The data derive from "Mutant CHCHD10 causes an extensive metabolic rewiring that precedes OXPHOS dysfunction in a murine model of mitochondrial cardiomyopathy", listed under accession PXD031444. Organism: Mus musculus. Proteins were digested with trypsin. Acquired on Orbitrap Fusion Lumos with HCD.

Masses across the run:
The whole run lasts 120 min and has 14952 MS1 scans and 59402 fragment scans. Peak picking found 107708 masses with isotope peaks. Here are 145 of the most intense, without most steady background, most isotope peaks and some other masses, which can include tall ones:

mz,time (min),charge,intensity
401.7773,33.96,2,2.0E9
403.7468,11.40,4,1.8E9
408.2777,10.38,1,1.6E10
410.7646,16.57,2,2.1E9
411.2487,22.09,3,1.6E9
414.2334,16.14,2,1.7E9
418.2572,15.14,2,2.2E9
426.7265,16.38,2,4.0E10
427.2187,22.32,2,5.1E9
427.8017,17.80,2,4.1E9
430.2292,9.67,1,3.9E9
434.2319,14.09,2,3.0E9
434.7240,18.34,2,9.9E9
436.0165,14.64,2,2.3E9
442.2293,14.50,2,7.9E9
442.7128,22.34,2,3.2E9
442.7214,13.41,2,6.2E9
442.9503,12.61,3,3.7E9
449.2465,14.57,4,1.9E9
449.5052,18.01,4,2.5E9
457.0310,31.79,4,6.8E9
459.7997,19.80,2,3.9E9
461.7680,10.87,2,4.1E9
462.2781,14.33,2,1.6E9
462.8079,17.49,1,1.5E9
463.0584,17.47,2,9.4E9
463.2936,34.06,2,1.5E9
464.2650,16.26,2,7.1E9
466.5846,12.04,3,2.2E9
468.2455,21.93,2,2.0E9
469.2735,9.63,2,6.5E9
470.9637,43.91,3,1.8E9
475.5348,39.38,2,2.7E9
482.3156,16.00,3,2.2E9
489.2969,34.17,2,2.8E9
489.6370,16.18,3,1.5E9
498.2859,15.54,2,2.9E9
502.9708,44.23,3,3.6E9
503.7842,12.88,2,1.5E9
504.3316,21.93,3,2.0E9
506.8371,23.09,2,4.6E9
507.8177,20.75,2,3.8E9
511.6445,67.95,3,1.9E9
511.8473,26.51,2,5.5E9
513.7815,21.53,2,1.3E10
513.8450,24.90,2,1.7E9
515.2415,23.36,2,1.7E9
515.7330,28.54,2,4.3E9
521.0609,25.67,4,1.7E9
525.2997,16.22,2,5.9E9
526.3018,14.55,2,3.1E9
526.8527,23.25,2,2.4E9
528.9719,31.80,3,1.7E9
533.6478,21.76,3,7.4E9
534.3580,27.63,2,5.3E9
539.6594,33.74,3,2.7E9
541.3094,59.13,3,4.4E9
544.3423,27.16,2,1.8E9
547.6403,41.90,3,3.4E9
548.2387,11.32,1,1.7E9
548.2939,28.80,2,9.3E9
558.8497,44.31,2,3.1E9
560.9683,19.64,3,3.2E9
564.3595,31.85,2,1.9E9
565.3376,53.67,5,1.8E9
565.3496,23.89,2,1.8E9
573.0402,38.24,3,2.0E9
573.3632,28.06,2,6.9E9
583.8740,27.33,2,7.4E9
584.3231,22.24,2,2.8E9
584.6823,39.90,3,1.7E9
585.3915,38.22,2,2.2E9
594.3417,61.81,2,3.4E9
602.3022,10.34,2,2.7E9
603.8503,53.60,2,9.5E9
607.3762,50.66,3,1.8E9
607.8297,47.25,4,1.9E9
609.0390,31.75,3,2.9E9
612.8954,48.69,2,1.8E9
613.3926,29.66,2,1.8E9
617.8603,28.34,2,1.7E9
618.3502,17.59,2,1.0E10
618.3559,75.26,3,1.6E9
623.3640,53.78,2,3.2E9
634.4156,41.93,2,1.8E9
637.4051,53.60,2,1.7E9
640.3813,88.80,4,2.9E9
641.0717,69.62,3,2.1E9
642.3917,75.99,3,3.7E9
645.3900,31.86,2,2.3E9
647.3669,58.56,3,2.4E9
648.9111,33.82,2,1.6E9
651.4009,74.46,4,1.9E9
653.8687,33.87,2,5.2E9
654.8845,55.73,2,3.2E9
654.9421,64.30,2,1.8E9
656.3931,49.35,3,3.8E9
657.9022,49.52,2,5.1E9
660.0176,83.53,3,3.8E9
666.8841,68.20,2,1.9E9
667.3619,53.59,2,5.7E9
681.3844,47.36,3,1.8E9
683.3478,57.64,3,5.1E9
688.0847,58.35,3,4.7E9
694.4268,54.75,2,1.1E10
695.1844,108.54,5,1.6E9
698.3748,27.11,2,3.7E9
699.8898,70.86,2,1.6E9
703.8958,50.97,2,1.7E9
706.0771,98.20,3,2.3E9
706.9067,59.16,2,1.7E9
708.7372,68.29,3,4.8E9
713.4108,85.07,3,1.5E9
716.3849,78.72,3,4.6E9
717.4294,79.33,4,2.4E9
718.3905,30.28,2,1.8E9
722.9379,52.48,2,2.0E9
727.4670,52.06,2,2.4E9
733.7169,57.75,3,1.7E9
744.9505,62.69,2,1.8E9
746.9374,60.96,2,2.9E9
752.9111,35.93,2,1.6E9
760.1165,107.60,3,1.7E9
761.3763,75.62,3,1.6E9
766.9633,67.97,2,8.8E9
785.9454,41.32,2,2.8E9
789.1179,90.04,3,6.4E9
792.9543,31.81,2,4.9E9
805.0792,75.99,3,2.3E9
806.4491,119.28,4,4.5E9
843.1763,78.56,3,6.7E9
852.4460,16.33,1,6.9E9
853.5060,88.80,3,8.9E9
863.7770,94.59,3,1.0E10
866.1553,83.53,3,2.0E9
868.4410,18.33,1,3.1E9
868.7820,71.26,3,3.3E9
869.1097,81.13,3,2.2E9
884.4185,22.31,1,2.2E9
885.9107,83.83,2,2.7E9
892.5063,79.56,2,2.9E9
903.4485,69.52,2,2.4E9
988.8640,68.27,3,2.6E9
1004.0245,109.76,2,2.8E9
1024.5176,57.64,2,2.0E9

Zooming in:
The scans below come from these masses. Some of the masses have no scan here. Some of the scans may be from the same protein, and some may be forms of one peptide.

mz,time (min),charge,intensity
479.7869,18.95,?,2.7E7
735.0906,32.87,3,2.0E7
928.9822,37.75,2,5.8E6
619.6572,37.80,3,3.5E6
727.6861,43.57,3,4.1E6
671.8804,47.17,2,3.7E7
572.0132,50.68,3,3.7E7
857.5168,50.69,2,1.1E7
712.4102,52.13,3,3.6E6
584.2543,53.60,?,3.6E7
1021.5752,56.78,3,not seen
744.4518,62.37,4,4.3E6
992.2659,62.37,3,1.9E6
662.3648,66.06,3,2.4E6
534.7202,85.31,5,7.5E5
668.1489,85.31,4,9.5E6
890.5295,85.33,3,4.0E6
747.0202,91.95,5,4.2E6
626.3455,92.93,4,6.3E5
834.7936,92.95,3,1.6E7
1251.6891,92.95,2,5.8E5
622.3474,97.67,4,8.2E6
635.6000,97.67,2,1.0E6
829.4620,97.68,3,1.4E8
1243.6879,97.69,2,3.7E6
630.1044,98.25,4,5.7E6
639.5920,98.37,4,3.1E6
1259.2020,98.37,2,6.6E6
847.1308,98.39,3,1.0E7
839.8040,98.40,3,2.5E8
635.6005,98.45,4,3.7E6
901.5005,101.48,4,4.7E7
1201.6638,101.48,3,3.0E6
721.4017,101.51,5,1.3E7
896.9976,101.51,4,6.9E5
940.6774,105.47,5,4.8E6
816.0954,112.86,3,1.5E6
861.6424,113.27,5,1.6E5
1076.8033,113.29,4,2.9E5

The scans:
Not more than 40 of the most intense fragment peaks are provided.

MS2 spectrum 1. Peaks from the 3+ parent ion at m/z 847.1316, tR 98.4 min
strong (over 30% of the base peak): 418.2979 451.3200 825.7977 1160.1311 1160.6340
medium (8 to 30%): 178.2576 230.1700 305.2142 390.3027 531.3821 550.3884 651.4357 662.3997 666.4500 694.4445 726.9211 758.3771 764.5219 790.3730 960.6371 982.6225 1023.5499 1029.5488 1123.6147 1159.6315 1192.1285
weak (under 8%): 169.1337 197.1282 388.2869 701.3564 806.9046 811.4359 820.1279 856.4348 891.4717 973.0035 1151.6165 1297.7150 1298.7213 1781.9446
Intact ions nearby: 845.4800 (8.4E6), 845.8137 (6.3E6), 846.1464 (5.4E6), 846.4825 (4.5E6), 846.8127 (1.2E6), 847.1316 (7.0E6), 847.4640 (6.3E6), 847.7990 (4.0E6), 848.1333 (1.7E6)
Assignment: [TMTpro]-ILYMM[Oxidation]DEINNPVLTVK[TMTpro] and a sodium ion in place of a proton (+21.982 Da), position not fixed by the fragments (about even, 50%) or [TMTpro]-ILYM[Oxidation]MDEINNPVLTVK[TMTpro] + a sodium ion in place of a proton (+21.982 Da) (site open) (about even, 40%)
Positional isomers that this scan does not fully resolve.
Source protein: Cytochrome c oxidase subunit 2 (Mtco2, P00405)
Peak labels, assuming the first: cleaved tag (305.2142); a1 (390.3027); b1 (418.2979); y1 (451.3200); b2 (531.3821); y2 (550.3884); y3 (651.4357); a3 (666.4500); b3 (694.4445); y10++ (726.9211); y4 (764.5219); precursor-CH4SO+++ (825.7977); y6 (960.6371); b6-CH4SO (1023.5499); y13-CH4SO (1781.9446)

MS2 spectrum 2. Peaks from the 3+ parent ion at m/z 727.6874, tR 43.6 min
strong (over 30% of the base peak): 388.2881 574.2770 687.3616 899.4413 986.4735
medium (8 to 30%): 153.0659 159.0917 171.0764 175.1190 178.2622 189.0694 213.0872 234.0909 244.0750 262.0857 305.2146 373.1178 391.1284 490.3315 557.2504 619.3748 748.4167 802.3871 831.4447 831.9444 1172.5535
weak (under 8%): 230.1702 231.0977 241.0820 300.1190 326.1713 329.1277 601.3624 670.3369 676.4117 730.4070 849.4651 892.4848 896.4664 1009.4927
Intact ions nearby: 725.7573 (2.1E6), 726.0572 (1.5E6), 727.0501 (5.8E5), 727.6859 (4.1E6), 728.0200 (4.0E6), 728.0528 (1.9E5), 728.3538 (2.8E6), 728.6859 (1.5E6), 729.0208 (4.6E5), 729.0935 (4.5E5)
Assignment: C[Carbamidomethyl]TEEGK[TMTpro]WSPDIPAC[Carbamidomethyl]AR (almost certain, 99%)
Source protein: Beta-2-glycoprotein 1 (Apoh, Q01339)
Peak labels: immonium W (159.0917); y1 (175.1190); int PD (213.0872); int TE (231.0977); a2 (234.0909); b2-H2O (244.0750); b2 (262.0857); int SPD (300.1190); cleaved tag (305.2146); int PDI (326.1713); int PAC[Carbamidomethyl] (329.1277); b3-H2O (373.1178); b3 (391.1284); int GK[TMTpro] (490.3315); y5-NH3 (557.2504); y5 (574.2770); int EGK[TMTpro]-H2O (601.3624); int EGK[TMTpro] (619.3748); y6-NH3 (670.3369); int GK[TMTpro]W (676.4117); y6 (687.3616); int EEGK[TMTpro] (748.4167); y7 (802.3871); y12++ (831.4447); y12++ 13C (831.9444); y8 (899.4413); y9 (986.4735); b6 (1009.4927); y10 (1172.5535)

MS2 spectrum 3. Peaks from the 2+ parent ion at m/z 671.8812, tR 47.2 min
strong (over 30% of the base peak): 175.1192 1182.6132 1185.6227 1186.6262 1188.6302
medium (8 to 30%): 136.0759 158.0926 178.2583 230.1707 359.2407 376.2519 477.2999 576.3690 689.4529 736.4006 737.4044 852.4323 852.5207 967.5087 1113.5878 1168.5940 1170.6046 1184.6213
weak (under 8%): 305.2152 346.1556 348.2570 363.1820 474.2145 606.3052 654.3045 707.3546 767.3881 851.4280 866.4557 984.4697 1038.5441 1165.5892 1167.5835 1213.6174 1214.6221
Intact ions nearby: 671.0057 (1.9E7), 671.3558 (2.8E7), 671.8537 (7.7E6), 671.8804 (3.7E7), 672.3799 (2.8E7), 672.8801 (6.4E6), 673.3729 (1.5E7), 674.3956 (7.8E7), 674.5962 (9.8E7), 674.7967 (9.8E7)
Assignment: [TMTpro]-ATVLYQGMR (almost certain, 99%)
Source protein: Beta-2-glycoprotein 1 (Apoh, Q01339)
Peak labels: immonium Y (136.0759); y1-NH3 (158.0926); y1 (175.1192); cleaved tag (305.2152); y3-NH3 (346.1556); a1 (348.2570); y3 (363.1820); b1 (376.2519); y4-NH3 (474.2145); b2 (477.2999); b3 (576.3690); y5 (654.3045); b4 (689.4529); y6 (767.3881); b5 (852.5207); y7 (866.4557); y8 (967.5087)
Another precursor seems to contribute: [TMTpro]-ADDTFEALR (2+, m/z 671.35): y3 (359.2407); b3 (606.3052); b4 (707.3546); y6 (736.4006); y7 (851.4280); b8 (1167.5835)

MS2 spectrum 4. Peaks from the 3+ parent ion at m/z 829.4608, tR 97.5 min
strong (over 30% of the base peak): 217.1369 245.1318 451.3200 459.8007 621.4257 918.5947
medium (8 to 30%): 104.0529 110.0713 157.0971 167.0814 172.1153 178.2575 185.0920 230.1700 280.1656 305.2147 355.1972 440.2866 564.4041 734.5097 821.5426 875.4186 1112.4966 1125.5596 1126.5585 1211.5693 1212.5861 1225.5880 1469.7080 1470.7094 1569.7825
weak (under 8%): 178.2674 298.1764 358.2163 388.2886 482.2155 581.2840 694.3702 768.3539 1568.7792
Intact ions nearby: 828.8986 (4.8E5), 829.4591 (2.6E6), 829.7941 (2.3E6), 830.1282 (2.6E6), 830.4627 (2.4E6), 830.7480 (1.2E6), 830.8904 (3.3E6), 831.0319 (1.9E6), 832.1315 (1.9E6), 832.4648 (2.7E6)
Assignment: MLISSEDVLHSWAVPSLGLK[TMTpro] (almost certain, 99%)
Source protein: Cytochrome c oxidase subunit 2 (Mtco2, P00405)
Peak labels: immonium M (104.0529); immonium H (110.0713); int PS-CO (157.0971); int PS-H2O (167.0814); int PS (185.0920); a2 (217.1369); b2 (245.1318); int PSL-H2O (280.1656); int PSL (298.1764); cleaved tag (305.2147); int AVPS (355.1972); b3 (358.2163); y1 (451.3200); y6++ (459.8007); int HSWA (482.2155); y2 (564.4041); y3 (621.4257); y4 (734.5097); y5 (821.5426); b8 (875.4186); y6 (918.5947); b10 (1125.5596); b10 13C (1126.5585); b11 (1212.5861); b13 (1469.7080); b13 13C (1470.7094); b14 (1568.7792); b14 13C (1569.7825)

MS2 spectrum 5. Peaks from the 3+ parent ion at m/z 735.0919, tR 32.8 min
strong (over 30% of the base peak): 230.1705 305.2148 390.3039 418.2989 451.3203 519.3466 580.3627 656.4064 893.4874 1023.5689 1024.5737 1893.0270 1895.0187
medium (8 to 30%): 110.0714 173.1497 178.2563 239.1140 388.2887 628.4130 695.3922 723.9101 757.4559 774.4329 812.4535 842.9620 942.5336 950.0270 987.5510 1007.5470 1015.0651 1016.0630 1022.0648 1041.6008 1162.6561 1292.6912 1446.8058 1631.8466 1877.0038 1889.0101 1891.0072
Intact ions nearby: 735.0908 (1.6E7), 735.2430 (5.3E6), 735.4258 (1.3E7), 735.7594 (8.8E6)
Assignment: [TMTpro]-LC[Carbamidomethyl]TLAELGVQAGERLLR (less likely, 25%) or [TMTpro]-LSTQPHVTTFLLTRER (less likely, 5%) or something unlisted (more likely than not, 70%)
Different peptides fit this precursor.
Source protein: Uncharacterized protein (Gm10699, Q3UYL4), if the peptide is right
Peak labels, assuming the first: cleaved tag (305.2148); a1 (390.3039); b1 (418.2989); y16++ (893.4874); y8 (942.5336); b15-NH3++ (950.0270); b16++ (1015.0651); y9-NH3 (1024.5737); y9 (1041.6008); b8 (1162.6561)

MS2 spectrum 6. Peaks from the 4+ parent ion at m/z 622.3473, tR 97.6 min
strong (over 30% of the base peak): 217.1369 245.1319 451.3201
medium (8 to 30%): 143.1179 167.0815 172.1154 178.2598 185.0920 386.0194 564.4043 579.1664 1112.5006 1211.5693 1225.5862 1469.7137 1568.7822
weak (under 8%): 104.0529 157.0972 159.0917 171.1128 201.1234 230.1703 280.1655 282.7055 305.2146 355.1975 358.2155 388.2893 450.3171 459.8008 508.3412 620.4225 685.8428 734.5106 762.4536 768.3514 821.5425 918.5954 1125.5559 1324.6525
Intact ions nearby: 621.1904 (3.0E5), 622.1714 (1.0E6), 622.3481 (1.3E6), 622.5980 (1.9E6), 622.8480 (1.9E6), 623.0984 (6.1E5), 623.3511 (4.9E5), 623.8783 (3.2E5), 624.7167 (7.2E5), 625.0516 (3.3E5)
Same neutral mass as scan 4, in a different charge state and at about the same time. Shared peaks include that scan's b13, b14, y1, y2, y4, y5, y6 and y6++.
Assignment: MLISSEDVLHSWAVPSLGLK[TMTpro] (highly likely, 90%)
Source protein: Cytochrome c oxidase subunit 2 (Mtco2, P00405)
Peak labels: immonium M (104.0529); int AV-CO (143.1179); int PS-CO (157.0972); immonium W (159.0917); int PS-H2O (167.0815); int AV (171.1128); int PS (185.0920); int IS (201.1234); a2 (217.1369); b2 (245.1319); y2++ (282.7055); cleaved tag (305.2146); int AVPS (355.1975); b3 (358.2155); y1 (451.3201); y6++ (459.8008); y2 (564.4043); y4 (734.5106); y5 (821.5425); y6 (918.5954); b10 (1125.5559); b13 (1469.7137); b14 (1568.7822)

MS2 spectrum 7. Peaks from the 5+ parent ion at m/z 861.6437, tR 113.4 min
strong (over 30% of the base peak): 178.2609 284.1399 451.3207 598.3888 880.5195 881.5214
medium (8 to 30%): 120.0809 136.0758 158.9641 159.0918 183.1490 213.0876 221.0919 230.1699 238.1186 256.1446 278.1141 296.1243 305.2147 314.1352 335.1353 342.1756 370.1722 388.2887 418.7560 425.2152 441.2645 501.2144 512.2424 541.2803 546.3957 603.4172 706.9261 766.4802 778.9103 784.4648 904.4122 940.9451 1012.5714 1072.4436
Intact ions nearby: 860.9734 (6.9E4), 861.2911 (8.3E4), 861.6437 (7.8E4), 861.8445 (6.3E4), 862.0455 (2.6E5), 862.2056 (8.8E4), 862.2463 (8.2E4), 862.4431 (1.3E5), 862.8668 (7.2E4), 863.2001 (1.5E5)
Assignment: K[TMTpro]IGYNPDTVAFVPISGWNGDNMLEPSANMPWFK[TMTpro] (more likely than not, 70%) or [TMTpro]-KIGYNPDTVAFVPISGWNGDNMLEPSANMPWFK[TMTpro] (less likely, 15%)
Positional isomers that this scan does not fully resolve.
Source protein: Elongation factor 1-alpha 1 (Eef1a1, P10126)
Peak labels, assuming the first: immonium F (120.0809); immonium Y (136.0758); immonium W (159.0918); int PD (213.0876); int GY (221.0919); int PW-CO (256.1446); int YN (278.1141); int PW (284.1399); int PDT-H2O (296.1243); cleaved tag (305.2147); int PDT (314.1352); int GYN (335.1353); int PSAN (370.1722); y4++ (441.2645); y1 (451.3207); int PSANM (501.2144); int PISGW (541.2803); b2 (546.3957); y2 (598.3888); b3 (603.4172); b4 (766.4802); y3 (784.4648); b5 (880.5195); y4 (881.5214); y5 (1012.5714)

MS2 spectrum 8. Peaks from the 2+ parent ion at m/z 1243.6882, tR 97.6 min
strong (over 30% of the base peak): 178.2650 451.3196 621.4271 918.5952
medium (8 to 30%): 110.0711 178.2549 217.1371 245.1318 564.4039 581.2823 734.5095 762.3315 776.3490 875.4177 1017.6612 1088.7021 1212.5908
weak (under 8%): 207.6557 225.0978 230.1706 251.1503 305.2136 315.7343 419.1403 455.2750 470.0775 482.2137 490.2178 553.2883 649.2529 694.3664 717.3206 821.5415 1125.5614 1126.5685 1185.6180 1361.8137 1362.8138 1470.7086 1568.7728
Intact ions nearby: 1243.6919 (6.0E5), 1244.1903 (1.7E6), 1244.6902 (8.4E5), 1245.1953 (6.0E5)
Same neutral mass as scan 4, at another charge and at about the same time. The peaks in common include scan 4's b11, b14, y1, y2, y3, y4, y5 and y6.
Assignment: MLISSEDVLHSWAVPSLGLK[TMTpro] (almost certain, 99%)
Source protein: Cytochrome c oxidase subunit 2 (Mtco2, P00405)
Peak labels: immonium H (110.0711); a2 (217.1371); int HS (225.0978); b2 (245.1318); int LH (251.1503); cleaved tag (305.2136); int SSED (419.1403); y1 (451.3196); int HSWA (482.2137); y2 (564.4039); y3 (621.4271); y4 (734.5095); b7 (776.3490); y5 (821.5415); b8 (875.4177); y6 (918.5952); y7 (1017.6612); y8 (1088.7021); b10 (1125.5614); b10 13C (1126.5685); b11 (1212.5908); y10 (1361.8137); y10 13C (1362.8138); b14 (1568.7728)

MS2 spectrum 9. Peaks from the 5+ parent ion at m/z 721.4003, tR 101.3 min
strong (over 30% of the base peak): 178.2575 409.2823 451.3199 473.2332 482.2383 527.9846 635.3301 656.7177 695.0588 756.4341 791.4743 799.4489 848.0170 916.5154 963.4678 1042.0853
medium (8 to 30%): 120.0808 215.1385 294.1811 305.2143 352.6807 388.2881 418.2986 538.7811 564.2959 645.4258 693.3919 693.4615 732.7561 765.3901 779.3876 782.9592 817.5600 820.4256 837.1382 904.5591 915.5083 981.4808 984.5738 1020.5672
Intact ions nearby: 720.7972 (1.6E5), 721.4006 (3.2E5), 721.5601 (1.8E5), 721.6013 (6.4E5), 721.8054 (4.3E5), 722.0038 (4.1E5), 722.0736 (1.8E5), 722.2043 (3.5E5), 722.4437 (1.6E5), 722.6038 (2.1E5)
Assignment: [TMTpro]-DGSASGTTLLEALDC[Carbamidomethyl]ILPPTRPTDK[TMTpro]PLR (almost certain, 99%)
Source protein: Elongation factor 1-alpha 1 (Eef1a1, P10126)
Peak labels: int TL (215.1385); cleaved tag (305.2143); y4++ (409.2823); y11+++ (527.9846); b3 (564.2959); b4 (635.3301); y14+++ (656.7177); y15+++ (695.0588); y16+++ (732.7561); y17+++ (756.4341); b6 (779.3876); y11-NH3++ (782.9592); y11++ (791.4743); y18+++ (799.4489); y4 (817.5600); y19+++ (837.1382); y12++ (848.0170); y13++ (904.5591); b8-H2O (963.4678); b8 (981.4808); y14++ (984.5738); y15++ (1042.0853)

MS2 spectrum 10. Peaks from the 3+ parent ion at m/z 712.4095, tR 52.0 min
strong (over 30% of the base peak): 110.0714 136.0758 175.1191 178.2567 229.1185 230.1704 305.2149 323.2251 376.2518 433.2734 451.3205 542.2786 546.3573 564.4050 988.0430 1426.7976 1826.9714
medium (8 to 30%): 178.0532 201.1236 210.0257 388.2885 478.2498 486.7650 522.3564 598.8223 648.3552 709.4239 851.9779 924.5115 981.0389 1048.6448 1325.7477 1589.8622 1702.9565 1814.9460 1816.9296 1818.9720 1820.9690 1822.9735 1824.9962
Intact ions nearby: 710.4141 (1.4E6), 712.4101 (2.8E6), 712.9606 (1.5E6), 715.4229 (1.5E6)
Assignment: [TMTpro]-QLYTNYQEALK[TMTpro]R (almost certain, 99%)
Source protein: Ras association (RalGDS/AF-6) and pleckstrin homology domains 1 (Raph1, F2Z3U3)
Peak labels: immonium Y (136.0758); y1 (175.1191); cleaved tag (305.2149); b1 (433.2734); b2 (546.3573); b3 (709.4239); y11++ (851.9779); b5 (924.5115); y6 (1048.6448); y8 (1325.7477); y9 (1426.7976); y10 (1589.8622); y11 (1702.9565)

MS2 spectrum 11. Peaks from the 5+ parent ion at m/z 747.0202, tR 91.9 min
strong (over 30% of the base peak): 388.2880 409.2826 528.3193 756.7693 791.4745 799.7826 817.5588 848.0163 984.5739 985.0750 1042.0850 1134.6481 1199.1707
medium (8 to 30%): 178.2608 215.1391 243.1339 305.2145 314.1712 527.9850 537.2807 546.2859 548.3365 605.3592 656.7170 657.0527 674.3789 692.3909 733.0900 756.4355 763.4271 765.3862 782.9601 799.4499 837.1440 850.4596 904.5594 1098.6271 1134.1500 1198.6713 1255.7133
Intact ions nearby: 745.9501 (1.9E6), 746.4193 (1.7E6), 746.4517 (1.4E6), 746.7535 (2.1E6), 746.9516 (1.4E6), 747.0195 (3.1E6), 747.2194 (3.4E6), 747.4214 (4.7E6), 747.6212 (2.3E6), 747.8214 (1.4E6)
Relative to scan 9, the neutral mass is about 128.10 Da heavier. The peaks in common include scan 9's y12++, y13++, y14++, y14+++, y15++, y17+++, y18+++ and y19+++. Moved by the same mass: that scan's b3 to 692.3909 (b4 here), b4 to 763.4271 (b5 here).
Assignment: K[TMTpro]DGSASGTTLLEALDC[Carbamidomethyl]ILPPTRPTDK[TMTpro]PLR (almost certain, 99%)
Source protein: Elongation factor 1-alpha 1 (Eef1a1, P10126)
Peak labels: int TL (215.1391); int LE (243.1339); cleaved tag (305.2145); int LEA (314.1712); y4++ (409.2826); y11+++ (527.9850); y11+++ 13C (528.3193); b9-H2O++ (546.2859); b2 (548.3365); b3 (605.3592); y14+++ (656.7170); y14+++ 13C (657.0527); b4-H2O (674.3789); b4 (692.3909); y17+++ (756.4355); y17+++ 13C (756.7693); b5 (763.4271); y11-NH3++ (782.9601); y11++ (791.4745); y18+++ (799.4499); y18+++ 13C (799.7826); y4 (817.5588); y19+++ (837.1440); y12++ (848.0163); b6 (850.4596); y13++ (904.5594); y14++ (984.5739); y14++ 13C (985.0750); y15++ (1042.0850); y16++ (1098.6271); y17++ (1134.1500); y17++ 13C (1134.6481); y18++ (1198.6713); y18++ 13C (1199.1707)

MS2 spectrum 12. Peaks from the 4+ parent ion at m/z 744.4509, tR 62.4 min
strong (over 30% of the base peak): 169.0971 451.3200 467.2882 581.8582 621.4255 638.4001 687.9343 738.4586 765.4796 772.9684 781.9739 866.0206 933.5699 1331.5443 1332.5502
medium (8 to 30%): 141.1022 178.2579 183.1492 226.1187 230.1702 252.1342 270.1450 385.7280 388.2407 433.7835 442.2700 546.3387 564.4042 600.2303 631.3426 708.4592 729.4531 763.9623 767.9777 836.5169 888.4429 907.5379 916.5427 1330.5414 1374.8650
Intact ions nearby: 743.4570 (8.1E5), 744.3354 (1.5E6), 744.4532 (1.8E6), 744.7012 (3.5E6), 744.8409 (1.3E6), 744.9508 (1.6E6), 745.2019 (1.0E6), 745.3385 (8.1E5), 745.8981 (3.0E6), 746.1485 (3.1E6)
Assignment: [TMTpro]-EK[TMTpro]PQALVTSPATPLPAGSGIK[TMTpro] (almost certain, 99%)
Source protein: Craniofacial development protein 1 (Cfdp1, O88271)
Peak labels: int PA-CO (141.1022); int PA (169.0971); int PQ (226.1187); int PAT-H2O (252.1342); int PAT (270.1450); b2++ (433.7835); y1 (451.3200); y7++ (467.2882); b4++ (546.3387); y2 (564.4042); b5++ (581.8582); y3 (621.4255); b6++ (638.4001); b7++ (687.9343); y4 (708.4592); b8-H2O++ (729.4531); b8++ (738.4586); y5 (765.4796); b9-H2O++ (772.9684); b9++ (781.9739); y6 (836.5169); b11++ (866.0206); b12-H2O++ (907.5379); b12++ (916.5427); y7 (933.5699); b7 (1374.8650)

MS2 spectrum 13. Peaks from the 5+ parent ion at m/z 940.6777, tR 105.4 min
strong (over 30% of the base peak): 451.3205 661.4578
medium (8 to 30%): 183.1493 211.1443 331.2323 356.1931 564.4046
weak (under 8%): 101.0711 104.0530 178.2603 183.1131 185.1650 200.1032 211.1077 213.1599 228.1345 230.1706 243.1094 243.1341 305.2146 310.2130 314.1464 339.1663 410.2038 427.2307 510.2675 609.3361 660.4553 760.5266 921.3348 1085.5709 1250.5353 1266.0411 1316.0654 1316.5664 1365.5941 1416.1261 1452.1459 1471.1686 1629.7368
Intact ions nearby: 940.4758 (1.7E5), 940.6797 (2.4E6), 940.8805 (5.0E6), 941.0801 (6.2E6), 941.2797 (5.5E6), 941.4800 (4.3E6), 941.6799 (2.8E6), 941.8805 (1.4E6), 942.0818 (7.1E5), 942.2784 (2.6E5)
Assignment: LNQATVTSNRPGLFYGQC[Carbamidomethyl]SEIC[Carbamidomethyl]GSNHSFMPIVLEMVPLK[TMTpro] (about even, 60%) or something unlisted (about even, 40%)
Source protein: Cytochrome c oxidase subunit 2 (Mtco2, P00405), if the peptide is right
Peak labels: immonium Q (101.0711); immonium M (104.0530); int PI-CO (183.1493); int IV-CO (185.1650); int QA (200.1032); b2-NH3 (211.1077); int PI (211.1443); int IV (213.1599); b2 (228.1345); int NQ (243.1094); int EI (243.1341); cleaved tag (305.2146); int PIV (310.2130); int NQA (314.1464); y3++ (331.2323); b3-NH3 (339.1663); b3 (356.1931); b4-NH3 (410.2038); b4 (427.2307); y1 (451.3205); b5-H2O (510.2675); y2 (564.4046); b6-H2O (609.3361); y3 (661.4578); y4 (760.5266); b10 (1085.5709)

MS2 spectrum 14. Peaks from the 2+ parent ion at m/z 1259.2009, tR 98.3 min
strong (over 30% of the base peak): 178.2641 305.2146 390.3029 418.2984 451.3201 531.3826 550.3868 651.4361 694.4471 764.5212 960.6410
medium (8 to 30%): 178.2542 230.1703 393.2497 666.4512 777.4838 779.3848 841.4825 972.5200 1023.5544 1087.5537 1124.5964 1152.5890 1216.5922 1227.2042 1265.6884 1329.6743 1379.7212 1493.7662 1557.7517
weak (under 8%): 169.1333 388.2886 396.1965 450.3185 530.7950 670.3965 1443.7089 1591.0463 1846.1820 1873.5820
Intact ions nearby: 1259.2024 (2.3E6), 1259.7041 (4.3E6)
Assignment: [TMTpro]-ILYM[Oxidation]MDEINNPVLTVK[TMTpro] (highly likely, 95%)
Source protein: Cytochrome c oxidase subunit 2 (Mtco2, P00405)
Peak labels: cleaved tag (305.2146); a1 (390.3029); b1 (418.2984); y1 (451.3201); b2 (531.3826); y2 (550.3868); y3 (651.4361); a3 (666.4512); b3 (694.4471); y4 (764.5212); b4-CH4SO (777.4838); b4 (841.4825); y6 (960.6410); b5 (972.5200); b6-CH4SO (1023.5544); b6 (1087.5537); b7-CH4SO (1152.5890); b7 (1216.5922); precursor-CH4SO++ (1227.2042); b8 (1329.6743); b9-CH4SO (1379.7212); b9 (1443.7089); b10-CH4SO (1493.7662); b10 (1557.7517)

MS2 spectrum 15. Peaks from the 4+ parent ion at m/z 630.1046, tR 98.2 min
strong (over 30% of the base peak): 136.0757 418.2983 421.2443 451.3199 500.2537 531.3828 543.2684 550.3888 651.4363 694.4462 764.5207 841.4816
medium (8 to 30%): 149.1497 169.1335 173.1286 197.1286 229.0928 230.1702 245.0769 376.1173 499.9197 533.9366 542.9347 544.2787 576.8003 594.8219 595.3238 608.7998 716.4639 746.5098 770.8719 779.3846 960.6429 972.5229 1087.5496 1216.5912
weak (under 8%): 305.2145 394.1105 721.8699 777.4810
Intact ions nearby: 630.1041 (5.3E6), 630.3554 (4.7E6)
The same neutral mass as scan 14, in a different charge state and at about the same time. Recurring here: that scan's b5, b6, b7, y1, y2, y3, y4 and y6.
Assignment: [TMTpro]-ILYM[Oxidation]MDEINNPVLTVK[TMTpro] (almost certain, 99%)
Source protein: Cytochrome c oxidase subunit 2 (Mtco2, P00405)
Peak labels: immonium Y (136.0757); int PV-CO (169.1335); int PV (197.1286); int NN (229.0928); int DE (245.0769); cleaved tag (305.2145); int MDE (376.1173); int M[Oxidation]MD (394.1105); b1 (418.2983); y1 (451.3199); b2 (531.3828); y2 (550.3888); y3 (651.4363); b3 (694.4462); y4-H2O (746.5098); y4 (764.5207); b4-CH4SO (777.4810); b4 (841.4816); y6 (960.6429); b5 (972.5229); b6 (1087.5496); b7 (1216.5912)

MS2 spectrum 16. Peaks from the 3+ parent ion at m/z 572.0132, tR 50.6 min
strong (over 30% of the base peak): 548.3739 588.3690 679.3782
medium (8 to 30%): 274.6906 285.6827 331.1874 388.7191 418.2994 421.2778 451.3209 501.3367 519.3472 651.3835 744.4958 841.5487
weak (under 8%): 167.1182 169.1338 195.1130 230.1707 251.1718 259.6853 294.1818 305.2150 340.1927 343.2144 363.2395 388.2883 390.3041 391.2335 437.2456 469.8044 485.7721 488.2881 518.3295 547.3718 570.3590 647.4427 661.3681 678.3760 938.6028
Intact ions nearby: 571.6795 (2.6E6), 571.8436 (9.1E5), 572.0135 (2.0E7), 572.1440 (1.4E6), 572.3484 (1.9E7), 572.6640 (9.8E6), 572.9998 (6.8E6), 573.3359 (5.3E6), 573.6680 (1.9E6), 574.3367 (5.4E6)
Assignment: [TMTpro]-ITC[Carbamidomethyl]PPPPVPK[TMTpro] (almost certain, 99%)
Source protein: Beta-2-glycoprotein 1 (Apoh, Q01339)
Peak labels: int PP-CO (167.1182); int PP (195.1130); y2++ (274.6906); int PPV (294.1818); cleaved tag (305.2150); a1 (390.3041); int PPPV (391.2335); b1 (418.2994); y5++ (421.2778); y1 (451.3209); y6++ (469.8044); int PPPPV (488.2881); b2-H2O (501.3367); y7++ (518.3295); b2 (519.3472); y2 (548.3739); y3 (647.4427); a3 (651.3835); b3-H2O (661.3681); b3 (679.3782); y4 (744.4958); y5 (841.5487); y6 (938.6028)

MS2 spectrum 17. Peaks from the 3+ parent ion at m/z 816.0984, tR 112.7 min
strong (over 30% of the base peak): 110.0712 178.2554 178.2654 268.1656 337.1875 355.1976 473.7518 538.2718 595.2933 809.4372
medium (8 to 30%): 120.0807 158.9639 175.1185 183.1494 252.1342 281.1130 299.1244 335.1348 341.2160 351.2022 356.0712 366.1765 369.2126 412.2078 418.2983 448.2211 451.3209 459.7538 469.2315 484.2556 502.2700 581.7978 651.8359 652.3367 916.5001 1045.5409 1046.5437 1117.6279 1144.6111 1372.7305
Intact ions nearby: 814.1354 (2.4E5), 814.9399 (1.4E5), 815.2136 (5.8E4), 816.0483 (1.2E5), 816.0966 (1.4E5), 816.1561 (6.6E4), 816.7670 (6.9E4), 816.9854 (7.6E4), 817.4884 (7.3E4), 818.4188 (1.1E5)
Assignment: [TMTpro]-IFEDHENLVENLLNWTR (almost certain, 99%)
Source protein: Ras association (RalGDS/AF-6) and pleckstrin homology domains 1 (Raph1, F2Z3U3)
Peak labels: immonium H (110.0712); immonium F (120.0807); y1 (175.1185); int NLL (341.2160); b1 (418.2983); b5++ (473.7518); b6++ (538.2718); b7++ (595.2933); b8++ (651.8359); b8++ 13C (652.3367); b4 (809.4372); y7 (916.5001); y8 (1045.5409); y8 13C (1046.5437); y9 (1144.6111)

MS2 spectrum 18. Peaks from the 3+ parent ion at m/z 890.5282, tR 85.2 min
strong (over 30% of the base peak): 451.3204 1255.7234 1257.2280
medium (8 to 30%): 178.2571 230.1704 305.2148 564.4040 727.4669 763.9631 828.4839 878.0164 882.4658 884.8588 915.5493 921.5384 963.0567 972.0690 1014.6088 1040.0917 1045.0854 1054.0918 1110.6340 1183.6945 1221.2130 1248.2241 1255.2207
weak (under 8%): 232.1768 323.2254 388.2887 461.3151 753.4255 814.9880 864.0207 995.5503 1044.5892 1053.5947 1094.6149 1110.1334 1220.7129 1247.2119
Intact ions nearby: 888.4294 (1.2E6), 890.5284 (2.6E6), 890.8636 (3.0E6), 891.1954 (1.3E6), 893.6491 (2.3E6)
Assignment: [TMTpro]-RYEEIVK[TMTpro]EVSTYIK[TMTpro] (almost certain, 99%)
Source protein: Elongation factor 1-alpha 1 (Eef1a1, P10126)
Peak labels: cleaved tag (305.2148); y1 (451.3204); b1 (461.3151); y2 (564.4040); y3 (727.4669); b3 (753.4255); b7++ (763.9631); b8++ (828.4839); b9++ (878.0164); b4 (882.4658); precursor-NH3+++ (884.8588); y5 (915.5493); b10++ (921.5384); b11-H2O++ (963.0567); b11++ (972.0690); b5 (995.5503); y6 (1014.6088); b12-H2O++ (1044.5892); b12-NH3++ (1045.0854); b12++ (1053.5947); b12++ 13C (1054.0918); b6 (1094.6149); b13++ (1110.1334); b13++ 13C (1110.6340)

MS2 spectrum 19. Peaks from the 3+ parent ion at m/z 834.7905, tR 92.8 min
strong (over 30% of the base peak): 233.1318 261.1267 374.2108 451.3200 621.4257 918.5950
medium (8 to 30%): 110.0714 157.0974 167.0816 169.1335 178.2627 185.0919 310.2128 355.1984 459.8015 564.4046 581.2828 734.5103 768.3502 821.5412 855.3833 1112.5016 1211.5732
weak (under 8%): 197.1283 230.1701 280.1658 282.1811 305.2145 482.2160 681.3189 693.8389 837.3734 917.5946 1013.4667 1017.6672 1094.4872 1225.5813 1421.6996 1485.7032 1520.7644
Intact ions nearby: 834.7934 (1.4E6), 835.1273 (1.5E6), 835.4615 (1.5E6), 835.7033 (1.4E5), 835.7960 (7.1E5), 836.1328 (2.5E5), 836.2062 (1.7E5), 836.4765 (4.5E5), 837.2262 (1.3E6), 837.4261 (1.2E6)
Relative to scan 8, this peptide measures about 15.99 Da heavier. Recurring here: that scan's y1, y2, y3, y4, y5, y6 and y7. Shifted by that mass: that scan's b2 to 261.1267.
Assignment: M[Oxidation]LISSEDVLHSWAVPSLGLK[TMTpro] (highly likely, 90%)
Source protein: Cytochrome c oxidase subunit 2 (Mtco2, P00405)
Peak labels: immonium H (110.0714); int PS-CO (157.0974); int PS-H2O (167.0816); int PS (185.0919); b2-CH4SO (197.1283); a2 (233.1318); b2 (261.1267); cleaved tag (305.2145); b3-CH4SO (310.2128); int AVPS (355.1984); b3 (374.2108); y1 (451.3200); y6++ (459.8015); int HSWA (482.2160); y2 (564.4046); y3 (621.4257); y4 (734.5103); y5 (821.5412); y6 (918.5950); y7 (1017.6672); b13-CH4SO (1421.6996); b13 (1485.7032)

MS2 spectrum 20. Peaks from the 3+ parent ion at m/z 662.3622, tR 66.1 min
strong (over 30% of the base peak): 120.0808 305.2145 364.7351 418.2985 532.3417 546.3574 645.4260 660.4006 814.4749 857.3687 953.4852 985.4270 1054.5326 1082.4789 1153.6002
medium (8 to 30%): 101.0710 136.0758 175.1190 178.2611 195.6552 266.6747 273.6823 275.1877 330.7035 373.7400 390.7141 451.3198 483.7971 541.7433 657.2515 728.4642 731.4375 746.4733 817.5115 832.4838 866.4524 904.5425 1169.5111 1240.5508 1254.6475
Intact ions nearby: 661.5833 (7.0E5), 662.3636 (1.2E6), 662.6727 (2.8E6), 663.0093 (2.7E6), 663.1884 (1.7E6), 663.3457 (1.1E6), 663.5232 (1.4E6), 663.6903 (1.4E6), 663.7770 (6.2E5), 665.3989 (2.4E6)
Assignment: [TMTpro]-LNQATVTSNRPGLFY (almost certain, 99%)
Source protein: Cytochrome c oxidase subunit 2 (Mtco2, P00405)
Peak labels: immonium Q (101.0710); immonium F (120.0808); immonium Y (136.0758); cleaved tag (305.2145); b1 (418.2985); b2 (532.3417); b3 (660.4006); b4 (731.4375); b5-H2O (814.4749); b5 (832.4838); y7 (866.4524); y8 (953.4852); y9 (1054.5326); y10 (1153.6002); y11 (1254.6475)

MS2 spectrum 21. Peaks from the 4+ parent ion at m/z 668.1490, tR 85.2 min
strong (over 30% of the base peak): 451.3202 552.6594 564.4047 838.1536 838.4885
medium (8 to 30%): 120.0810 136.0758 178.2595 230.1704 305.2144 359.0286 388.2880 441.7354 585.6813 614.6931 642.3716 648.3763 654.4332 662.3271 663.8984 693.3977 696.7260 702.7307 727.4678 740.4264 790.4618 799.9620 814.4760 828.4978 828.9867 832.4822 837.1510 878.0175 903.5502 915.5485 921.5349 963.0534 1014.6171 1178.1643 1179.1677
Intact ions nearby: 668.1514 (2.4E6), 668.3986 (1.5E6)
The same neutral mass as scan 18, in a different charge state and at about the same time. The peaks in common include scan 18's b9++, b10++, y1, y2, y3, y5 and y6.
Assignment: [TMTpro]-RYEEIVK[TMTpro]EVSTYIK[TMTpro] (almost certain, 99%)
Source protein: Elongation factor 1-alpha 1 (Eef1a1, P10126)
Peak labels: immonium Y (136.0758); cleaved tag (305.2144); b4++ (441.7354); y1 (451.3202); b8+++ (552.6594); y2 (564.4047); b9+++ (585.6813); b10+++ (614.6931); b11+++ (648.3763); precursor-NH3++++ (663.8984); b12+++ (702.7307); y3 (727.4678); b13+++ (740.4264); b9++ (878.0175); y5 (915.5485); b10++ (921.5349); b11-H2O++ (963.0534); y6 (1014.6171)

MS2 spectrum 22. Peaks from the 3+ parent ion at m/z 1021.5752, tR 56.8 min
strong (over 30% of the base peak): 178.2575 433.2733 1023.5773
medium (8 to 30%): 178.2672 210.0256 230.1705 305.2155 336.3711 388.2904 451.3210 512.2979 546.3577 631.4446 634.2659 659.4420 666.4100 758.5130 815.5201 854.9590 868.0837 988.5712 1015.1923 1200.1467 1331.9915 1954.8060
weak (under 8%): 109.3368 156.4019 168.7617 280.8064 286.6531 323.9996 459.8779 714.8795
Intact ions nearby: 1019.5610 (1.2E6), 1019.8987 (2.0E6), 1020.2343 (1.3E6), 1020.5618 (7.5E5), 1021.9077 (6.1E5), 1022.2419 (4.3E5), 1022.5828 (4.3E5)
Assignment: [TMTpro]-QLIVGVNK[TMTpro]M[Oxidation]DSTEPPYSQK[TMTpro] (highly likely, 90%)
Source protein: Elongation factor 1-alpha 1 (Eef1a1, P10126)
Peak labels: cleaved tag (305.2155); b1 (433.2733); y1 (451.3210); y6++ (512.2979); b2 (546.3577); a3 (631.4446); b3 (659.4420); y3 (666.4100); b4 (758.5130); y6 (1023.5773)

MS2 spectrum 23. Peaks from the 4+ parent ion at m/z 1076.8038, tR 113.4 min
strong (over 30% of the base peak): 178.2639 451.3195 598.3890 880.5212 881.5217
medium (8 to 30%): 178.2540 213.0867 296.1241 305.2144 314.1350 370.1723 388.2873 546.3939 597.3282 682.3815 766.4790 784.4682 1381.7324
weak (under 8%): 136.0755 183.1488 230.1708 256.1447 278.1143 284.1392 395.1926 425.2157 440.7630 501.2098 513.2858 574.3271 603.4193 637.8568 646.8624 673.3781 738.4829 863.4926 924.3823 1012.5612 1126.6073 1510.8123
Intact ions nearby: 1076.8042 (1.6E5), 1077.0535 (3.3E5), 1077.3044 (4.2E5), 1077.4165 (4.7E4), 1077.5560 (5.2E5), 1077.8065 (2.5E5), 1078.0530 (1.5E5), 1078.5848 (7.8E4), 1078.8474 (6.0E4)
Assignment: [TMTpro]-KIGYNPDTVAFVPISGWNGDNMLEPSANMPWFK[TMTpro] (more likely than not, 75%) or K[TMTpro]IGYNPDTVAFVPISGWNGDNMLEPSANMPWFK[TMTpro] (less likely, 10%)
Positional isomers that this scan does not fully resolve.
Source protein: Elongation factor 1-alpha 1 (Eef1a1, P10126)
Peak labels, assuming the first: immonium Y (136.0755); int PD (213.0867); int PW-CO (256.1447); int YN (278.1143); int PW (284.1392); int PDT-H2O (296.1241); cleaved tag (305.2144); int PDT (314.1350); int PSAN (370.1723); b5++ (440.7630); y1 (451.3195); int PSANM (501.2098); b2 (546.3939); b8++ (597.3282); y2 (598.3890); b3 (603.4193); b9-H2O++ (637.8568); b9++ (646.8624); b10-H2O++ (673.3781); b10++ (682.3815); a4 (738.4829); b4 (766.4790); y3 (784.4682); b5-NH3 (863.4926); b5 (880.5212); y4 (881.5217); y5 (1012.5612); y6 (1126.6073); y9 (1381.7324); b11 (1510.8123)

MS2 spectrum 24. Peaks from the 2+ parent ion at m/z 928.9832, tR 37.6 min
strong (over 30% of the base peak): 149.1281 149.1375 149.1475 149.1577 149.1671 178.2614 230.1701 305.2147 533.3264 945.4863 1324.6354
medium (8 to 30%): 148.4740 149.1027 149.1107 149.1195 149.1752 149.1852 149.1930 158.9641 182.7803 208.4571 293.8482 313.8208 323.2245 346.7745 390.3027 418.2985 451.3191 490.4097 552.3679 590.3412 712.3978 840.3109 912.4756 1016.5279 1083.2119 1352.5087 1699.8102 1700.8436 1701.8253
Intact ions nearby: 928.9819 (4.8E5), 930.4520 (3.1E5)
Assignment: [TMTpro]-LDGPEEAEC[Carbamidomethyl]TK[TMTpro] (almost certain, 99%)
Source protein: Beta-2-glycoprotein 1 (Apoh, Q01339)
Peak labels: cleaved tag (305.2147); a1 (390.3027); b1 (418.2985); y1 (451.3191); b2 (533.3264); y2 (552.3679); b3 (590.3412); y3 (712.3978); y5 (912.4756); b6 (945.4863); b7 (1016.5279); y9 (1324.6354)

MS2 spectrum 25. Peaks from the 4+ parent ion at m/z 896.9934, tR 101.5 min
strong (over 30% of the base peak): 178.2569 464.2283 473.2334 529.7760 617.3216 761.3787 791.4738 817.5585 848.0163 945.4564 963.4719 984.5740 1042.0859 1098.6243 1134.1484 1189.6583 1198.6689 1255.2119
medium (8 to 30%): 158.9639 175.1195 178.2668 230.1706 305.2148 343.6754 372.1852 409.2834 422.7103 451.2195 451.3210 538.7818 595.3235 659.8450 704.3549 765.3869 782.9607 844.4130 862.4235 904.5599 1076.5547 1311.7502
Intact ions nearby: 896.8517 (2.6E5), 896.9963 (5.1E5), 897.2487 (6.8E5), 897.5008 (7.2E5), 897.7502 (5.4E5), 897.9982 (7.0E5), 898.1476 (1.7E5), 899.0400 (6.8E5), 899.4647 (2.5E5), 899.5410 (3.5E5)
Assignment: [TMTpro]-D[Dehydrated]GSASGTTLLEALDC[Carbamidomethyl]ILPPTRPTDK[TMTpro]PLR (about even, 50%) or [TMTpro]-DGS[Dehydrated]ASGTTLLEALDC[Carbamidomethyl]ILPPTRPTDK[TMTpro]PLR (less likely, 30%) or [TMTpro]-DGSAS[Dehydrated]GTTLLEALDC[Carbamidomethyl]ILPPTRPTDK[TMTpro]PLR (less likely, 5%) or something unlisted (less likely, 15%)
Positional isomers that this scan does not fully resolve.
Source protein: Elongation factor 1-alpha 1 (Eef1a1, P10126)
Peak labels, assuming the first: y1 (175.1195); cleaved tag (305.2148); y4++ (409.2834); b4 (617.3216); b5 (704.3549); b6 (761.3787); y11-NH3++ (782.9607); y11++ (791.4738); y4 (817.5585); b7-H2O (844.4130); y12++ (848.0163); b7 (862.4235); y13++ (904.5599); b8-H2O (945.4564); b8 (963.4719); y14++ (984.5740); y15++ (1042.0859); b9 (1076.5547); y16++ (1098.6243); y17++ (1134.1484); y18++ (1198.6689); y19++ (1255.2119); y20++ (1311.7502)

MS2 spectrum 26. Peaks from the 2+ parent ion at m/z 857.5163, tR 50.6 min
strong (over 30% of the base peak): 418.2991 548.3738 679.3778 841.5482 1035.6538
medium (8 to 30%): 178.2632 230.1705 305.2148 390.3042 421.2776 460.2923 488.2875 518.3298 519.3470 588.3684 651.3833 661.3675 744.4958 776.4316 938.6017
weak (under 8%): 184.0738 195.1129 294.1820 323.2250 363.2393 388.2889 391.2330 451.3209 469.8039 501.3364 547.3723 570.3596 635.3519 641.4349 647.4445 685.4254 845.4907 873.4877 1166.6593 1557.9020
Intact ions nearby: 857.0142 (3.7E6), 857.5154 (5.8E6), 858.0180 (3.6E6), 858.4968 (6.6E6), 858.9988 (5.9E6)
Same neutral mass as scan 16, at another charge and at about the same time. Shared peaks include that scan's y2, y3, y4, y5, y5++, y6, y6++ and y7++.
Assignment: [TMTpro]-ITC[Carbamidomethyl]PPPPVPK[TMTpro] (almost certain, 99%)
Source protein: Beta-2-glycoprotein 1 (Apoh, Q01339)
Peak labels: int PP (195.1129); int PPV (294.1820); cleaved tag (305.2148); a1 (390.3042); int PPPV (391.2330); b1 (418.2991); y5++ (421.2776); y1 (451.3209); y6++ (469.8039); int PPPPV (488.2875); b2-H2O (501.3364); y7++ (518.3298); b2 (519.3470); y2 (548.3738); y3 (647.4445); a3 (651.3833); b3-H2O (661.3675); b3 (679.3778); y4 (744.4958); b4 (776.4316); y5 (841.5482); a5 (845.4907); b5 (873.4877); y6 (938.6017); y7 (1035.6538); b8 (1166.6593)

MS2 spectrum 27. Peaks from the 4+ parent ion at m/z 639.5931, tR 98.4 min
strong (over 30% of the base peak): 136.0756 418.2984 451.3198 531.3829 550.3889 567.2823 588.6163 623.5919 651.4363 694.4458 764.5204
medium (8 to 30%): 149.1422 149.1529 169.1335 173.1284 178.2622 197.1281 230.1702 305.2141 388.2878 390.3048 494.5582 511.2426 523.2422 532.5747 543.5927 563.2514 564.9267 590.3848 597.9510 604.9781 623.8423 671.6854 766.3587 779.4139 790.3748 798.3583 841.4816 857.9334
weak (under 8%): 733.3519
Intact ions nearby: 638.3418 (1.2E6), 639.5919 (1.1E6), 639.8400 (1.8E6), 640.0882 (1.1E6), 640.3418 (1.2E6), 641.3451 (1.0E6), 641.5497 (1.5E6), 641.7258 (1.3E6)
Compared with scan 15, the neutral mass is about 37.95 Da heavier. Recurring here: scan 15's b1, b2, b3, b4, y1, y2, y3 and y4.
Assignment: [TMTpro]-ILYM[Oxidation]MDEINNPVLTVK[TMTpro] with a calcium ion in place of two protons (+37.947 Da); the site is not settled (highly likely, 85%) or something unlisted (less likely, 15%)
Source protein: Cytochrome c oxidase subunit 2 (Mtco2, P00405)
Peak labels: immonium Y (136.0756); int PV-CO (169.1335); int PV (197.1281); cleaved tag (305.2141); a1 (390.3048); b1 (418.2984); y1 (451.3198); b2 (531.3829); y2 (550.3889); precursor-CH4SO++++ (623.5919); precursor-CH4SO++++ 13C (623.8423); y3 (651.4363); b3 (694.4458); y4 (764.5204); b4 (841.4816); y12++ (857.9334)

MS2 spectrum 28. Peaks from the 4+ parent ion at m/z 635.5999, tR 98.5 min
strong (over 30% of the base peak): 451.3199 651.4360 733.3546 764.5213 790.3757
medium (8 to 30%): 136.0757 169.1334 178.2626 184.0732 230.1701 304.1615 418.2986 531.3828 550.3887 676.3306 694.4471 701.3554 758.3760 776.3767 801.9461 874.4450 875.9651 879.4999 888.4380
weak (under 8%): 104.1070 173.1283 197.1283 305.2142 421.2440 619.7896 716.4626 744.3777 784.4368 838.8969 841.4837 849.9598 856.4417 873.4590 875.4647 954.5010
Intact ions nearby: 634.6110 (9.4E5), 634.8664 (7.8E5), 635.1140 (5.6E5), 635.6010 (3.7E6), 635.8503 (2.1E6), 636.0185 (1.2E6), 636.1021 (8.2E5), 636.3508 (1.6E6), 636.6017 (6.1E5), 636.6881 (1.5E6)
Against scan 15, the neutral mass is about 21.98 Da heavier. The peaks in common include scan 15's b1, b2, b3, b4, y1, y2, y3 and y4.
Assignment: [TMTpro]-ILYM[Oxidation]MDEINNPVLTVK[TMTpro] + a sodium ion in place of a proton (+21.982 Da) (site open) (highly likely, 90%)
Source protein: Cytochrome c oxidase subunit 2 (Mtco2, P00405)
Peak labels: immonium Y (136.0757); int PV-CO (169.1334); int PV (197.1283); cleaved tag (305.2142); b1 (418.2986); y1 (451.3199); b2 (531.3828); y2 (550.3887); y3 (651.4360); b3 (694.4471); y4 (764.5213); y11++ (784.4368); b4 (841.4837); y12++ (849.9598)

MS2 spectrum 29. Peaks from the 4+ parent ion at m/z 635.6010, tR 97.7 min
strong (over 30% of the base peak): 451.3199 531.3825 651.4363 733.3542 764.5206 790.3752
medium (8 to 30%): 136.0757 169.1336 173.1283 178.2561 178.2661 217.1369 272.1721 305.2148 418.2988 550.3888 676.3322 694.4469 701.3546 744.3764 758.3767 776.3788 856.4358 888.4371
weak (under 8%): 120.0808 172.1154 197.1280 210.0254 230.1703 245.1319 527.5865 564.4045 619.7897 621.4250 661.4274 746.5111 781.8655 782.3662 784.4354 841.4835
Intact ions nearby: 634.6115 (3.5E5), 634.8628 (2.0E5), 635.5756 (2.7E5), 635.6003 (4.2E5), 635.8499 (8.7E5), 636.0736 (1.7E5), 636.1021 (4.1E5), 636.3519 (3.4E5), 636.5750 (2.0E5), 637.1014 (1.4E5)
Same precursor as scan 28. Shared peaks include that scan's b2, b3, b4, y1, y2, y3, y4 and y11++.
Assignment: [TMTpro]-ILYM[Oxidation]MDEINNPVLTVK[TMTpro], carrying a sodium ion in place of a proton (+21.982 Da) at an undetermined site (highly likely, 85%) or something unlisted (less likely, 15%)
Source protein: Cytochrome c oxidase subunit 2 (Mtco2, P00405)
Peak labels: immonium Y (136.0757); int PV-CO (169.1336); int PV (197.1280); cleaved tag (305.2148); b1 (418.2988); y1 (451.3199); b2 (531.3825); y2 (550.3888); y3 (651.4363); b3 (694.4469); y4-H2O (746.5111); y4 (764.5206); y11++ (784.4354); b4 (841.4835)

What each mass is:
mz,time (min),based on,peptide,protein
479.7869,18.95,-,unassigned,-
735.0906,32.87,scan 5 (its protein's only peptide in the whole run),[TMTpro]-LC[Carbamidomethyl]TLAELGVQAGERLLR (only a guess),"Uncharacterized protein (Q3UYL4), if the peptide is right (rests on one peptide)"
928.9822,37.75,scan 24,[TMTpro]-LDGPEEAEC[Carbamidomethyl]TK[TMTpro],Apoh
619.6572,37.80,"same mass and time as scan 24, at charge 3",[TMTpro]-LDGPEEAEC[Carbamidomethyl]TK[TMTpro],Apoh
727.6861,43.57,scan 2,C[Carbamidomethyl]TEEGK[TMTpro]WSPDIPAC[Carbamidomethyl]AR,Apoh
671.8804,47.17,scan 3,[TMTpro]-ATVLYQGMR,Apoh
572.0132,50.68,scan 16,[TMTpro]-ITC[Carbamidomethyl]PPPPVPK[TMTpro],Apoh
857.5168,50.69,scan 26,[TMTpro]-ITC[Carbamidomethyl]PPPPVPK[TMTpro],Apoh
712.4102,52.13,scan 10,[TMTpro]-QLYTNYQEALK[TMTpro]R,Raph1
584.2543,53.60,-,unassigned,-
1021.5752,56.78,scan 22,[TMTpro]-QLIVGVNK[TMTpro]M[Oxidation]DSTEPPYSQK[TMTpro],Eef1a1
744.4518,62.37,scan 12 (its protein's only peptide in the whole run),[TMTpro]-EK[TMTpro]PQALVTSPATPLPAGSGIK[TMTpro],Cfdp1 (rests on one peptide)
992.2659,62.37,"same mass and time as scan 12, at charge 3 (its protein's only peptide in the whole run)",[TMTpro]-EK[TMTpro]PQALVTSPATPLPAGSGIK[TMTpro],Cfdp1 (rests on one peptide)
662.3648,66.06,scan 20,[TMTpro]-LNQATVTSNRPGLFY,Mtco2
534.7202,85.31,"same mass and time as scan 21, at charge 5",[TMTpro]-RYEEIVK[TMTpro]EVSTYIK[TMTpro],Eef1a1
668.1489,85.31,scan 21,[TMTpro]-RYEEIVK[TMTpro]EVSTYIK[TMTpro],Eef1a1
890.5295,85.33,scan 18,[TMTpro]-RYEEIVK[TMTpro]EVSTYIK[TMTpro],Eef1a1
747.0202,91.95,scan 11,K[TMTpro]DGSASGTTLLEALDC[Carbamidomethyl]ILPPTRPTDK[TMTpro]PLR,Eef1a1
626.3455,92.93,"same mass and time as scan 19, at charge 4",M[Oxidation]LISSEDVLHSWAVPSLGLK[TMTpro],Mtco2
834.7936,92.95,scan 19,M[Oxidation]LISSEDVLHSWAVPSLGLK[TMTpro],Mtco2
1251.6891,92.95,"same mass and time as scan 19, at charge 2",M[Oxidation]LISSEDVLHSWAVPSLGLK[TMTpro],Mtco2
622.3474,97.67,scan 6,MLISSEDVLHSWAVPSLGLK[TMTpro],Mtco2
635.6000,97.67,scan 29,[TMTpro]-ILYM[Oxidation]MDEINNPVLTVK[TMTpro] + a sodium ion in place of a proton (+21.982 Da) (site open),Mtco2
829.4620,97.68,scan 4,MLISSEDVLHSWAVPSLGLK[TMTpro],Mtco2
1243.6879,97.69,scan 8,MLISSEDVLHSWAVPSLGLK[TMTpro],Mtco2
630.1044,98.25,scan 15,[TMTpro]-ILYM[Oxidation]MDEINNPVLTVK[TMTpro],Mtco2
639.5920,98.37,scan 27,[TMTpro]-ILYM[Oxidation]MDEINNPVLTVK[TMTpro] + a calcium ion in place of two protons (+37.947 Da) (site open),Mtco2
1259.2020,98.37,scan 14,[TMTpro]-ILYM[Oxidation]MDEINNPVLTVK[TMTpro],Mtco2
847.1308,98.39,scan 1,"[TMTpro]-ILYMM[Oxidation]DEINNPVLTVK[TMTpro] and a sodium ion in place of a proton (+21.982 Da), position not fixed by the fragments (site uncertain)",Mtco2
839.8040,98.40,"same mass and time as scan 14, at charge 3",[TMTpro]-ILYM[Oxidation]MDEINNPVLTVK[TMTpro],Mtco2
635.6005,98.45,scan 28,"[TMTpro]-ILYM[Oxidation]MDEINNPVLTVK[TMTpro], carrying a sodium ion in place of a proton (+21.982 Da) at an undetermined site",Mtco2
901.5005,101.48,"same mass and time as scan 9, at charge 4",[TMTpro]-DGSASGTTLLEALDC[Carbamidomethyl]ILPPTRPTDK[TMTpro]PLR,Eef1a1
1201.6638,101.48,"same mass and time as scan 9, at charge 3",[TMTpro]-DGSASGTTLLEALDC[Carbamidomethyl]ILPPTRPTDK[TMTpro]PLR,Eef1a1
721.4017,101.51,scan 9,[TMTpro]-DGSASGTTLLEALDC[Carbamidomethyl]ILPPTRPTDK[TMTpro]PLR,Eef1a1
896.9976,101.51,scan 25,[TMTpro]-D[Dehydrated]GSASGTTLLEALDC[Carbamidomethyl]ILPPTRPTDK[TMTpro]PLR (site uncertain),Eef1a1
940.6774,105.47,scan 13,LNQATVTSNRPGLFYGQC[Carbamidomethyl]SEIC[Carbamidomethyl]GSNHSFMPIVLEMVPLK[TMTpro] (uncertain),"Mtco2, if the peptide is right"
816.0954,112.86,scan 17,[TMTpro]-IFEDHENLVENLLNWTR,Raph1
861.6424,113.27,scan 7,K[TMTpro]IGYNPDTVAFVPISGWNGDNMLEPSANMPWFK[TMTpro] (site uncertain),Eef1a1
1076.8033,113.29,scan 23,[TMTpro]-KIGYNPDTVAFVPISGWNGDNMLEPSANMPWFK[TMTpro] (site uncertain),Eef1a1

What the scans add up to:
- Scans 1, 4, 6, 8, 14, 15, 19, 20, 27, 28 and 29: 3 peptides of Cytochrome c oxidase subunit 2 (Mtco2, P00405). These scans cover residues 83-98, 152-171 and 179-193 of its 227 residues. Scan 13 may belong here too.
- Scans 2, 3, 16, 24 and 26: 4 peptides of Beta-2-glycoprotein 1 (Apoh, Q01339). These scans cover residues 124-149, 240-250 and 271-279 of its 345 residues.
- Scans 7, 9, 11, 18, 21, 22, 23 and 25: 5 peptides of Elongation factor 1-alpha 1 (Eef1a1, P10126). These scans cover residues 147-212 and 219-247 of its 462 residues.
- Scans 10 and 17: 2 peptides of Ras association (RalGDS/AF-6) and pleckstrin homology domains 1 (Raph1, F2Z3U3). These scans cover residues 327-343 and 509-520 of its 1266 residues.